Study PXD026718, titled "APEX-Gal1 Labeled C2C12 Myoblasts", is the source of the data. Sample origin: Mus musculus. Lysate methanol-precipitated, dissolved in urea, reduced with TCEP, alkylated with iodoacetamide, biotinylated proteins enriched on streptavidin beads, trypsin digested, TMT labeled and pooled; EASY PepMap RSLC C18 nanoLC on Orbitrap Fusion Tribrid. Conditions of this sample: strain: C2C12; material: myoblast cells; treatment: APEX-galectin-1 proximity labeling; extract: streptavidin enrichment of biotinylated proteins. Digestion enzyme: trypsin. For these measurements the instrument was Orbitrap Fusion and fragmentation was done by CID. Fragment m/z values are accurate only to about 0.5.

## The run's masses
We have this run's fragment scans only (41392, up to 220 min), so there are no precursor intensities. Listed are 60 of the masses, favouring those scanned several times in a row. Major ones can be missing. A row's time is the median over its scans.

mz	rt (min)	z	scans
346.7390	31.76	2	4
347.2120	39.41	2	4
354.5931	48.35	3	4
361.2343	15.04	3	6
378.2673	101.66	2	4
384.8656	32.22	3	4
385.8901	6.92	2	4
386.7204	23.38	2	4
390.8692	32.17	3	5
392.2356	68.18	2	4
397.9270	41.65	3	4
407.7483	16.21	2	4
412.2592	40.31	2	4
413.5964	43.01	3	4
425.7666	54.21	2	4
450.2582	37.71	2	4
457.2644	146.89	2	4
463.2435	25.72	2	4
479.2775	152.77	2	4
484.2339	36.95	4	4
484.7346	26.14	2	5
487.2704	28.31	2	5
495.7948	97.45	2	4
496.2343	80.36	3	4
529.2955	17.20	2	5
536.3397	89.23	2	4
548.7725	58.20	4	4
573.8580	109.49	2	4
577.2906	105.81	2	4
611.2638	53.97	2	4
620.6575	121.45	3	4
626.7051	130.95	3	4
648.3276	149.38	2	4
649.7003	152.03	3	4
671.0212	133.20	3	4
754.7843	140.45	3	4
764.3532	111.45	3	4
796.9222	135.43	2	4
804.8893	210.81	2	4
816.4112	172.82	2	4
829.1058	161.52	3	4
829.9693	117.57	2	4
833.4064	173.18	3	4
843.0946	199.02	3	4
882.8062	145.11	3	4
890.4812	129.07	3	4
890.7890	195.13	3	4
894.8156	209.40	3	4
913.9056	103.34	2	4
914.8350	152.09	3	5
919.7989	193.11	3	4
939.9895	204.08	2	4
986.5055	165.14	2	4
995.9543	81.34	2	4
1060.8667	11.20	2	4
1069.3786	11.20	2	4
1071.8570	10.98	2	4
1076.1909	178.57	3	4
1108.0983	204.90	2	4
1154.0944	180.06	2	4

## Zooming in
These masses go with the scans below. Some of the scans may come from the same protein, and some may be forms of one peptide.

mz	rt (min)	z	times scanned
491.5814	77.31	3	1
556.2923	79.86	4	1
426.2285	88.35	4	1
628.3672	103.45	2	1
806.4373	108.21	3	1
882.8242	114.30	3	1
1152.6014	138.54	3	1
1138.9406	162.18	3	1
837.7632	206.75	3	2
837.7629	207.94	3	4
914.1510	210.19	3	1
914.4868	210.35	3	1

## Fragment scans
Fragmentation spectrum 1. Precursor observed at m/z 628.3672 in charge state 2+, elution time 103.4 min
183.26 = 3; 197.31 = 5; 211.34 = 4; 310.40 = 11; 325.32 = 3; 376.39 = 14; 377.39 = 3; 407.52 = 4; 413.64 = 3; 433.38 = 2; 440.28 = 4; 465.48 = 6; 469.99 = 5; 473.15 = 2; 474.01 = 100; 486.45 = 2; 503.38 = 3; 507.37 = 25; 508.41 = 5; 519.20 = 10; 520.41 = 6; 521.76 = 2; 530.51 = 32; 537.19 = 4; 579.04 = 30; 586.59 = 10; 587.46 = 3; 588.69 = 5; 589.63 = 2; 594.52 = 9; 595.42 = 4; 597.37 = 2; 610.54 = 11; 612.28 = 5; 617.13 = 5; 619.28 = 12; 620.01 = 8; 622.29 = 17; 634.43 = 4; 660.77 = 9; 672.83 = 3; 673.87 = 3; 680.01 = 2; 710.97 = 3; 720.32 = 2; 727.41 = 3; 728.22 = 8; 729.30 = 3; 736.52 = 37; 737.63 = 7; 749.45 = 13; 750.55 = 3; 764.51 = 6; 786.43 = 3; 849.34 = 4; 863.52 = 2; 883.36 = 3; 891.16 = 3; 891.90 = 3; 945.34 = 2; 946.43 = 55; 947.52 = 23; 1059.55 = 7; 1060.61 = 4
Peak assignments: y1 +K(tmt) 376.39, y2 +M 507.37, y3 +D 622.29, y4 +N 736.52, y6 +PI 946.43, y6^2 474.01, y7 +L 1059.55, y7^2 530.51, y8^2 +P 579.04, b2 +VP 197.31, b3 +L 310.40, b6 +PIN 634.43, b7 +D 749.45, b8-NH3 863.52, p-H2O^2 619.28, y1 isotope 377.39, y2 isotope 508.41, y4 isotope 737.63, b7 isotope 750.55, y6 isotope 947.52, y7 isotope 1060.61
Leading candidate: VPLPINDMK(tmt)
Posterior probability: 99%
Competing matches: none
From: Epsilon-sarcoglycan (Sgce, O70258)

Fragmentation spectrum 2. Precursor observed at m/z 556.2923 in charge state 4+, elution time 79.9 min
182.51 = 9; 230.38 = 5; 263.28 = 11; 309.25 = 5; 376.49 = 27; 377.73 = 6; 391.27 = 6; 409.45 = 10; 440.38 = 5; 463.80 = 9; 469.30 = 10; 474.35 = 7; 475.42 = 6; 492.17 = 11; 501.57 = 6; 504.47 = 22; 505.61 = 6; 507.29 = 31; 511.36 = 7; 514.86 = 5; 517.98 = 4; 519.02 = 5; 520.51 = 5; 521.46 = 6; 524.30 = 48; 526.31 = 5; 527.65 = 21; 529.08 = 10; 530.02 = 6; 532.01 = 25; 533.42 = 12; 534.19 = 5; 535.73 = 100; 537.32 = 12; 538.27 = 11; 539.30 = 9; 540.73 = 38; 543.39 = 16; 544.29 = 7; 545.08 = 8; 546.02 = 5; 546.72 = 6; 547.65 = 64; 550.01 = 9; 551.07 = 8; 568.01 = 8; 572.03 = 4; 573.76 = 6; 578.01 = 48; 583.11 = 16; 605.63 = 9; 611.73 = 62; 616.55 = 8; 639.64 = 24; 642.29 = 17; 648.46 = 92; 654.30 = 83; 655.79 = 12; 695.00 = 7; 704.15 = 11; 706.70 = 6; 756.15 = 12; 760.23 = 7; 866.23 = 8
Peak assignments: y1 +K(tmt) 376.49, y2 +Q 504.47, y3^2 +I 309.25, y7^2 533.42, y8^2 +V 583.11, y9^2 +L 639.64, y13^2 866.23, y13^3 578.01, y14^3 +T 611.73, y15^3 +Q 654.30, b2 +DM(ox) 263.28, b3 +Q 391.27, b4 +T 492.17, b16^3 616.55, y11^3 or b13^3 507.29, y2 isotope 505.61
Leading candidate: DM(ox)QTPDIQLVHHSSIQK(tmt)
Posterior probability: 99%
Competing matches: none
From: Epsilon-sarcoglycan (Sgce, O70258)

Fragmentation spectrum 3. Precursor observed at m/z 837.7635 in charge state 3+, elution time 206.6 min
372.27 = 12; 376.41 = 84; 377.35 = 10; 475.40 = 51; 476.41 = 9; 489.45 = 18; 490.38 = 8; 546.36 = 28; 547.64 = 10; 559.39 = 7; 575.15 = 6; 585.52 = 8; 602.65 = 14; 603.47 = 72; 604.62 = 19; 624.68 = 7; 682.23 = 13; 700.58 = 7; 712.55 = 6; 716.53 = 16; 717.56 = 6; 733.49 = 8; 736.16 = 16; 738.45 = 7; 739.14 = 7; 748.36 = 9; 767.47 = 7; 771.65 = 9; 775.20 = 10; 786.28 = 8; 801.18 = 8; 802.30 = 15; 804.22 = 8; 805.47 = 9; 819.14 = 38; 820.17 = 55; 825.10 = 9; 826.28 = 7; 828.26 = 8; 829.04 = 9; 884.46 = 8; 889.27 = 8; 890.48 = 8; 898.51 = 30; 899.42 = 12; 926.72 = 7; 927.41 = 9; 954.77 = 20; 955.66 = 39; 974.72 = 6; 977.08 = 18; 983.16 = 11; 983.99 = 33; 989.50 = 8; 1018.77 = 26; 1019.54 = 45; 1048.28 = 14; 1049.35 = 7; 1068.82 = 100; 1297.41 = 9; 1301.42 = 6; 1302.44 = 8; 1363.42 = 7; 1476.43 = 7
Peak assignments: y1 +K(tmt) 376.41, y2 +V 475.40, y3 +A 546.36, y4 +G 603.47, y5 +L 716.53, y9^2 575.15, y10^2 +V 624.68, b9 1048.28, b12^2 +SEV 682.23, b13^2 +L 739.14, b14^2 +G 767.47, b20^2 1068.82, y4-H2O 585.52, b10-H2O^2 559.39, b18-H2O^2 974.72, y1 isotope 377.35, y2 isotope 476.41, y4 isotope 604.62, y5 isotope 717.56, b9 isotope 1049.35
Leading candidate: NMNVEEM(ox)LASEVLGDFLGAVK(tmt)
Posterior probability: 90%
Competing matches: NM(ox)NVEEMLASEVLGDFLGAVK(tmt) (prob. 5%)
From: Epsilon-sarcoglycan (Sgce, O70258)

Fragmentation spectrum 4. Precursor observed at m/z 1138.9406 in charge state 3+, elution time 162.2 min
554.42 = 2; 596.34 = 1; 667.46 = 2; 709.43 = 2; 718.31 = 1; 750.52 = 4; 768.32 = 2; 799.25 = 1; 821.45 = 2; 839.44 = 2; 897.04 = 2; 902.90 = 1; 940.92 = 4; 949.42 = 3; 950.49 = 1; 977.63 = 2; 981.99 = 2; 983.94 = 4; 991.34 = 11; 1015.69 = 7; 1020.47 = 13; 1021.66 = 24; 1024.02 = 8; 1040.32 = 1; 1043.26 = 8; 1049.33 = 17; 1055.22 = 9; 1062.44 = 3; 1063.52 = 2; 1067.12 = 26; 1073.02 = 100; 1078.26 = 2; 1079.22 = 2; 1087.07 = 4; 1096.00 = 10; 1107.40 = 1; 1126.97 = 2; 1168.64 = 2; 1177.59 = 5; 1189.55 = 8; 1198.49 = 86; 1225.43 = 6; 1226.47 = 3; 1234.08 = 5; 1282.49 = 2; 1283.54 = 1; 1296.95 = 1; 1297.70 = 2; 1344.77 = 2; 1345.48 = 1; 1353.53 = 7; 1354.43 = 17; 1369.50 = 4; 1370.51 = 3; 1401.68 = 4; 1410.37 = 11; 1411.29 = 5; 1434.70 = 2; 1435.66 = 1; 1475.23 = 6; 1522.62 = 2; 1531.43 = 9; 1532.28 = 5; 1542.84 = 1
Peak assignments: y6 709.43, y9 +PTI 1020.47, y11 +GK(tmt) 1434.70, y17^2 1024.02, y18^2 +S 1067.12, y19^2 +G 1096.00, b7 949.42, b8 +L 1062.44, b17^2 991.34, b19^2 +GK(tmt) 1198.49, b23^2 1410.37, b25^2 +EI 1531.43, b19-H2O^2 or b19-NH3^2 1189.55, b7 isotope 950.49, b8 isotope 1063.52, y11 isotope 1435.66
Leading candidate: (tmt)-TPYSDGVLYGSPTAENVGK(tmt)PTIIEITAY
Posterior probability: 99%
Competing matches: none
From: Epsilon-sarcoglycan (Sgce, O70258)

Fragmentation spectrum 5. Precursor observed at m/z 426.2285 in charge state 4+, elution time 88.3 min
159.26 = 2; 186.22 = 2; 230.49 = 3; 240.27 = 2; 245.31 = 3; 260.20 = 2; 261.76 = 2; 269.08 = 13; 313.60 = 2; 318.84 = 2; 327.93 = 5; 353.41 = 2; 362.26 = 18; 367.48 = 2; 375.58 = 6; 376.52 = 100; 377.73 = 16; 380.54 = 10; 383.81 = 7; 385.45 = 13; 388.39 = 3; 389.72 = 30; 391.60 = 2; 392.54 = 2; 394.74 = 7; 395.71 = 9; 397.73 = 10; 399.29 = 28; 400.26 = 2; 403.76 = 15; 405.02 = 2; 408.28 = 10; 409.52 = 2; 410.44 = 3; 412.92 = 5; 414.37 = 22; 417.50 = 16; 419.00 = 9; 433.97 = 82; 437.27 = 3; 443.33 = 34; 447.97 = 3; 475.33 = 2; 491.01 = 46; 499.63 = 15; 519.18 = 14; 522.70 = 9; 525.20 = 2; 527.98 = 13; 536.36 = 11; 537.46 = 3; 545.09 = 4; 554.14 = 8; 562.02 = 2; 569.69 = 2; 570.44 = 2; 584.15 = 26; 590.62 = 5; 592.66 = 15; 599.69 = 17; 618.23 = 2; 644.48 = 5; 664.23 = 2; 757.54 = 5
Peak assignments: y2 +C(cam)K(tmt) 536.36, b6^2 491.01, b7^2 +W 584.15, b7^3 389.72, b8^3 +C(cam) 443.33, y2-NH3 519.18, y1 or b4^2 376.52, y2 isotope 537.46
Leading candidate: (tmt)-THFHIDWC(cam)K(tmt)
Posterior probability: 80%
Competing matches: anything else (prob. 20%)
From: Epsilon-sarcoglycan (Sgce, O70258), if the peptide is right

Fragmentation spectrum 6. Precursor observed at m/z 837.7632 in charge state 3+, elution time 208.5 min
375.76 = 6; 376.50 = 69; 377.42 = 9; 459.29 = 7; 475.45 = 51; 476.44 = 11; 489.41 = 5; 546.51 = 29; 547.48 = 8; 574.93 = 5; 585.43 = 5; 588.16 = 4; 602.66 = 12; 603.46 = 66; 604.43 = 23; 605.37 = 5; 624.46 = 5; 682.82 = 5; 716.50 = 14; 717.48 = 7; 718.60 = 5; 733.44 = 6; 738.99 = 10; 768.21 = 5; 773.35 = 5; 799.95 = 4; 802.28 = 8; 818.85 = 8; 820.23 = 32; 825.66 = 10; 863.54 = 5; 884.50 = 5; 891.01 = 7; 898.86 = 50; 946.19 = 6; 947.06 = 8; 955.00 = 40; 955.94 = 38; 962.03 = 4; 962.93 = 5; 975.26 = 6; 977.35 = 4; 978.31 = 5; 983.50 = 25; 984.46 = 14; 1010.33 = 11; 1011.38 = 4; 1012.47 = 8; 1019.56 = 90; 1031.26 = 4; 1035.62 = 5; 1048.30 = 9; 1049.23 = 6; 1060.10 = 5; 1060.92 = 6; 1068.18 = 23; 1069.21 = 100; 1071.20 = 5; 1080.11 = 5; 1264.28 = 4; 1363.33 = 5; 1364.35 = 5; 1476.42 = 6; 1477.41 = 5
The same precursor as scan 3, but 2 min later. Shared peaks include scan 3's b9, b13^2, y1, y2, y3, y4, y5 and y9^2.
Peak assignments: y1 +K(tmt) 376.50, y2 +V 475.45, y3 +A 546.51, y4 +G 603.46, y5 +L 716.50, y6 +F 863.54, y8 +GD 1035.62, y9^2 +L 574.93, y13^2 768.21, b4 459.29, b5 +E 588.16, b8 +EM(ox)L 977.35, b9 +A 1048.30, b13^2 738.99, b17^2 955.00, b18^2 +G 983.50, y4-H2O 585.43, b19-H2O^2 1010.33, y1 isotope 377.42, y2 isotope 476.44, y3 isotope 547.48, y4 isotope 604.43, b9 isotope 1049.23
Leading candidate: NMNVEEM(ox)LASEVLGDFLGAVK(tmt)
Posterior probability: 98%
Competing matches: none
From: Epsilon-sarcoglycan (Sgce, O70258)

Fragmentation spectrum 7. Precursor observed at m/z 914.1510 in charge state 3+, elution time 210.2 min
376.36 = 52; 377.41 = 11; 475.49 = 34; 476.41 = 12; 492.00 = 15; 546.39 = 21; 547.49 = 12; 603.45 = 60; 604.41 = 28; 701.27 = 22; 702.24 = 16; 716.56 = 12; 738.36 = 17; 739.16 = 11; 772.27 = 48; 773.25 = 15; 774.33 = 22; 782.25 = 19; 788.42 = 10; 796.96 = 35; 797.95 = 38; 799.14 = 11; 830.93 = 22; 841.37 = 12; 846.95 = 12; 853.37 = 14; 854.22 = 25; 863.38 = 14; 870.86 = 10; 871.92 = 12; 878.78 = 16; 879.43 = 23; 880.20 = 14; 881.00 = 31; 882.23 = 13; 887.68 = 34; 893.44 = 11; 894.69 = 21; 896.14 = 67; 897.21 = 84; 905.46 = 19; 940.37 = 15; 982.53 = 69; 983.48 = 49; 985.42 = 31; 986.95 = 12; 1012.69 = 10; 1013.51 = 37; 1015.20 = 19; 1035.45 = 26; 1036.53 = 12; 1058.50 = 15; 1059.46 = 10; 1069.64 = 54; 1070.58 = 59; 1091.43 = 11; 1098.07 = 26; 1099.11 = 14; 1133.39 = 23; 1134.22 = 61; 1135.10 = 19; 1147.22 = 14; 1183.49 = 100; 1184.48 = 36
Against scan 3, the neutral mass is about 229.16 Da heavier. Recurring here: scan 3's y1, y2, y3, y4 and y5. Shifted by that mass, divided by the ion's charge: scan 3's b12^2 to 796.96, b13^2 to 853.37, b20^2 to 1183.49.
Peak assignments: y1 +K(tmt) 376.36, y2 +V 475.49, y3 +A 546.39, y4 +G 603.45, y5 +L 716.56, b12^2 796.96, b13^2 +L 853.37, b17^2 1069.64, b18^2 +G 1098.07, b20^2 +AV 1183.49, y1 isotope 377.41, y2 isotope 476.41, y4 isotope 604.41
Leading candidate: (tmt)-NM(ox)NVEEMLASEVLGDFLGAVK(tmt)
Posterior probability: 55%
Competing matches: (tmt)-NMNVEEM(ox)LASEVLGDFLGAVK(tmt) (prob. 35%)
From: Epsilon-sarcoglycan (Sgce, O70258)

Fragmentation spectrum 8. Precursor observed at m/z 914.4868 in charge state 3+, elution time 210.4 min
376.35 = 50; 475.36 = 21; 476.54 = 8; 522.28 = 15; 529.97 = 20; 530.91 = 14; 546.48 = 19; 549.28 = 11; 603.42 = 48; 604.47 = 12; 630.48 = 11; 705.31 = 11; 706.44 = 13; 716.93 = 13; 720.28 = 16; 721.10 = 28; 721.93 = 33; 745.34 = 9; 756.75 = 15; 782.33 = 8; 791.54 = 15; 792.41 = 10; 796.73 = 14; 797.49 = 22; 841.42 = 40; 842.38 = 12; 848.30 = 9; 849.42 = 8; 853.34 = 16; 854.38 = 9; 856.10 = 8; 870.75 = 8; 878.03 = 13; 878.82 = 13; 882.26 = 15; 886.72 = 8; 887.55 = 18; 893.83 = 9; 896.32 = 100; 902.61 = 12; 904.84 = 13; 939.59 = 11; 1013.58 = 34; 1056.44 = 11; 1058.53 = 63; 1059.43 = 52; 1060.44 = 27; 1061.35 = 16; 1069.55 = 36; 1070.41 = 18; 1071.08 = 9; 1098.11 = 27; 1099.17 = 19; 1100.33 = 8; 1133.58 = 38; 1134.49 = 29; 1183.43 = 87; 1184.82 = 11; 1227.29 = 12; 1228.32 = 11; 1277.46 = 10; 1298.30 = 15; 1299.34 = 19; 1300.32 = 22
Peak assignments: y1 +K(tmt) 376.35, y2 +V 475.36, y3 +A 546.48, y4 +G 603.42, b9 1277.46, b13^2 853.34, b14^2 +G 882.26, b15^2 +D 939.59, b17^2 +FL 1069.55, b18^2 +G 1098.11, b19^2 +A 1133.58, b20^2 +V 1183.43, y2 isotope 476.54, y4 isotope 604.47
Leading candidate: (tmt)-NM(ox)NVEEMLASEVLGDFLGAVK(tmt) at M+1
Posterior probability: 80%
Competing matches: (tmt)-NMNVEEM(ox)LASEVLGDFLGAVK(tmt) at M+1 (prob. 10%)
From: Epsilon-sarcoglycan (Sgce, O70258)

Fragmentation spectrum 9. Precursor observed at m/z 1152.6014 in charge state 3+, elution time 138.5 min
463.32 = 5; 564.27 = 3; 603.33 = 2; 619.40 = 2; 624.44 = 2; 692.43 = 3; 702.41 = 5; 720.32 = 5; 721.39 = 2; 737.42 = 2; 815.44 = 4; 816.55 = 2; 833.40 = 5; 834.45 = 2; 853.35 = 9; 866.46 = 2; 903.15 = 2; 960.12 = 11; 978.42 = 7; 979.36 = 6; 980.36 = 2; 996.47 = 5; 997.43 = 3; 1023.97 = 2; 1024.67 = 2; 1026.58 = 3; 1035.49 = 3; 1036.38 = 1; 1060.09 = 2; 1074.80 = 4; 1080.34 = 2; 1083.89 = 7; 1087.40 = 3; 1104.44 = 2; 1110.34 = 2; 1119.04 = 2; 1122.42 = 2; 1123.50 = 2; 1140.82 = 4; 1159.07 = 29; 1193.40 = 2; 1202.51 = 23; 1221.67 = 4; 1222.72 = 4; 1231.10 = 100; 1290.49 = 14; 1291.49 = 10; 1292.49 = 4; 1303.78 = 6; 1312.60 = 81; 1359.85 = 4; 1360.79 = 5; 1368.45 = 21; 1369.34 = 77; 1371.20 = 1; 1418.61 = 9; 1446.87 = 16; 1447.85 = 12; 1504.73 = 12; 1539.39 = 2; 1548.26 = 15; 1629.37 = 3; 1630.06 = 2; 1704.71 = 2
Peak assignments: y5 624.44, y6 +I 737.42, y7 +E 866.46, y13^2 853.35, y19^2 1159.07, y20^2 +S 1202.51, y21^2 +G 1231.10, y22^2 +Y 1312.60, y23^2 +L 1368.45, y24^2 +V 1418.61, y25^2 +G 1446.87, y26^2 +D 1504.73, y27^2 +S 1548.26, y28^2 +Y 1629.37, b5 564.27, b8 +GVL 833.40, b9 +Y 996.47, y21-H2O^2 1221.67, y23-H2O^2 1359.85, b9-H2O 978.42, b10-H2O 1035.49, b11-H2O 1122.42, b8 isotope 834.45, b9-H2O isotope 979.36, b9 isotope 997.43, b10-H2O isotope 1036.38
Leading candidate: TPYSDGVLYGSPTAENVGK(tmt)PTIIEITAYNR
Posterior probability: 99%
Competing matches: none
From: Epsilon-sarcoglycan (Sgce, O70258)

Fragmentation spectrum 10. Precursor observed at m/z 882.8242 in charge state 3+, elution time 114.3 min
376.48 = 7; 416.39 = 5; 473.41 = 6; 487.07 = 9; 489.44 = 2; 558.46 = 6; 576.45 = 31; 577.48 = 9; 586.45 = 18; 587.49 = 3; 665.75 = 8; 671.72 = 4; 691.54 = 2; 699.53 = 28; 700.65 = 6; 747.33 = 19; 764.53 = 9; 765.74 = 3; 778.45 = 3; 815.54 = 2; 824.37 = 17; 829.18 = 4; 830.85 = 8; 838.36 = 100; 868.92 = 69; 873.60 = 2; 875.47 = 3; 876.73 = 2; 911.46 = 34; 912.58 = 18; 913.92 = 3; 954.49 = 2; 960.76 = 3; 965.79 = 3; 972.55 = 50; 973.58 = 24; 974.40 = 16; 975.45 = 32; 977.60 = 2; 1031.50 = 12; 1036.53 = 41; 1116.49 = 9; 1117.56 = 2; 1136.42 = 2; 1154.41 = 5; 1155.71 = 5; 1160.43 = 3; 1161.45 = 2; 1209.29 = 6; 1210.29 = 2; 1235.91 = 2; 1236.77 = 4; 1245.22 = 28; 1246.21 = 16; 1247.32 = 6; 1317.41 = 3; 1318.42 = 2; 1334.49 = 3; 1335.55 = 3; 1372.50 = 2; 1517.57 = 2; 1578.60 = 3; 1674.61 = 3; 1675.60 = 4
Peak assignments: y1 +K(tmt) 376.48, y2 +L 489.44, y3 +S 576.45, y4 +D 691.54, y6 +PS 875.47, y7 +P 972.55, y7^2 487.07, y9^2 +YK(tmt) 747.33, y12^2 +GGE 868.92, y15^2 +LPD 1031.50, y17^2 +GI 1116.49, b2 +(tmt)-GE 416.39, b3 +G 473.41, b4 +I 586.45, b5 +L 699.53, b7 +PD 911.46, b12^2 838.36, b16^2 1036.53, b12-H2O^2 829.18, y3 isotope 577.48, b4 isotope 587.49, b5 isotope 700.65, b7 isotope 912.58, y7 isotope 973.58
Leading candidate: (tmt)-GEGILPDGGEYK(tmt)PPSDSLK(tmt)
Posterior probability: 99%
Competing matches: none
From: Epsilon-sarcoglycan (Sgce, O70258)

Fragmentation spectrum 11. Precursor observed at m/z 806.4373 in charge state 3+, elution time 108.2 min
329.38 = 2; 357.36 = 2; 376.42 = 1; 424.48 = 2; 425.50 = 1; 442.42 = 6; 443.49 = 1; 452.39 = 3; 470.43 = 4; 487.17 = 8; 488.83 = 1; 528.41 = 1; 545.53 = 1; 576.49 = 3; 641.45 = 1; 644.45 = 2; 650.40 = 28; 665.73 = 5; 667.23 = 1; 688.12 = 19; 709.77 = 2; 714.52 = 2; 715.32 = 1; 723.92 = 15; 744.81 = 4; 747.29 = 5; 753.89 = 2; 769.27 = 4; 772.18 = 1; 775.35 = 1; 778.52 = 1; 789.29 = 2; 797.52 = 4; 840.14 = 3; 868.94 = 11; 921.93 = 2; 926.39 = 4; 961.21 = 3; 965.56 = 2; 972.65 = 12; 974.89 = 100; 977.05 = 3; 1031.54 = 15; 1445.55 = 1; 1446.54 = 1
Relative to scan 10, the neutral mass is about 229.16 Da lighter. The peaks in common include that scan's y3, y7, y7^2, y9^2, y12^2 and y15^2. Moved by the same mass, divided by the ion's charge: that scan's b4 to 357.36, b5 to 470.43, b16^2 to 921.93.
Peak assignments: y3 +SLK(tmt) 576.49, y7 972.65, y7^2 487.17, y8^2 +K(tmt) 665.73, y9^2 +Y 747.29, y11^2 +GE 840.14, y12^2 +G 868.94, y13^2 +D 926.39, y14^2 +P 974.89, y14^3 650.40, y15^2 +L 1031.54, y15^3 688.12, y17^3 +GI 744.81, b4 357.36, b5 +L 470.43, b16^2 921.93, b5-H2O 452.39, a5 442.42
Leading candidate: GEGILPDGGEYK(tmt)PPSDSLK(tmt)
Posterior probability: 99%
Competing matches: none
From: Epsilon-sarcoglycan (Sgce, O70258)

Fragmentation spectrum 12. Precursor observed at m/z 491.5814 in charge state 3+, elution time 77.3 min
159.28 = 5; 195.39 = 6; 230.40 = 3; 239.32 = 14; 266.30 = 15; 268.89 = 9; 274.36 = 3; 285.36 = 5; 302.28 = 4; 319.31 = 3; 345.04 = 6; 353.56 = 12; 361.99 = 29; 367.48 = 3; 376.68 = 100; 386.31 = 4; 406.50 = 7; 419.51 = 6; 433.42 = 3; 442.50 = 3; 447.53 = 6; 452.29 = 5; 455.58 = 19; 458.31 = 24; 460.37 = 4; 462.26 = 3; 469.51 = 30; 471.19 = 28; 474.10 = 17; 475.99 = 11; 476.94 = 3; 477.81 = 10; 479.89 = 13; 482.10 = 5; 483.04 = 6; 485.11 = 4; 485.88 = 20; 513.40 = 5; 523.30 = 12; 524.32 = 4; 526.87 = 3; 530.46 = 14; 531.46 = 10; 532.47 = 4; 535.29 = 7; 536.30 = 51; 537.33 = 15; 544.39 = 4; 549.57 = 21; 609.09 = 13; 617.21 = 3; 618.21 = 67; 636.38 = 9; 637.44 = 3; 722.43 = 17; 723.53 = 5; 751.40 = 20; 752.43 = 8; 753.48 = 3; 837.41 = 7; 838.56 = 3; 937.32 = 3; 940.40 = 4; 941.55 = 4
Peak assignments: y2 +C(cam)K(tmt) 536.30, y2^2 268.89, y3 +W 722.43, y3^2 361.99, y4 +D 837.41, y5^2 +I 475.99, y6^2 +H 544.39, y7^2 +F 618.21, y8^3 +H 458.31, b3 +THF 386.31, b4 +H 523.30, b5 +I 636.38, b6 +D 751.40, b7^2 +W 469.51, b8^2 +C(cam) 549.57, y7-H2O^2 609.09, p-H2O^3 485.88, imm(W) 159.28, b4 isotope 524.32, y2 isotope 537.33, b5 isotope 637.44, y3 isotope 723.53, b6 isotope 752.43, y4 isotope 838.56
Leading candidate: THFHIDWC(cam)K(tmt)
Posterior probability: 99%
Competing matches: none
From: Epsilon-sarcoglycan (Sgce, O70258)

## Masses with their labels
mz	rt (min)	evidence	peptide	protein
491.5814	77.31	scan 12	THFHIDWC(cam)K(tmt)	Sgce
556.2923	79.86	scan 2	DM(ox)QTPDIQLVHHSSIQK(tmt)	Sgce
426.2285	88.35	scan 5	(tmt)-THFHIDWC(cam)K(tmt) (uncertain)	Sgce, if the peptide is right
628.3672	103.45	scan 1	VPLPINDMK(tmt)	Sgce
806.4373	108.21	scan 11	GEGILPDGGEYK(tmt)PPSDSLK(tmt)	Sgce
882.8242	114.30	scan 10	(tmt)-GEGILPDGGEYK(tmt)PPSDSLK(tmt)	Sgce
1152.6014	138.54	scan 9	TPYSDGVLYGSPTAENVGK(tmt)PTIIEITAYNR	Sgce
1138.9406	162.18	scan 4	(tmt)-TPYSDGVLYGSPTAENVGK(tmt)PTIIEITAY	Sgce
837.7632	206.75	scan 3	NMNVEEM(ox)LASEVLGDFLGAVK(tmt) (site uncertain)	Sgce
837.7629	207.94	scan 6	NMNVEEM(ox)LASEVLGDFLGAVK(tmt)	Sgce
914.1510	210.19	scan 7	(tmt)-NM(ox)NVEEMLASEVLGDFLGAVK(tmt) (site uncertain)	Sgce
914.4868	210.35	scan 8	(tmt)-NM(ox)NVEEMLASEVLGDFLGAVK(tmt) at M+1 (site uncertain)	Sgce

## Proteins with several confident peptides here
- Scans 1, 2, 3, 4, 6, 7, 8, 9, 10, 11 and 12: 7 peptides of Epsilon-sarcoglycan (Sgce, O70258). These scans cover residues 107-136, 168-188, 211-219, 264-272, 291-309 and 350-366 of its 437 residues. Scan 5 may belong here too.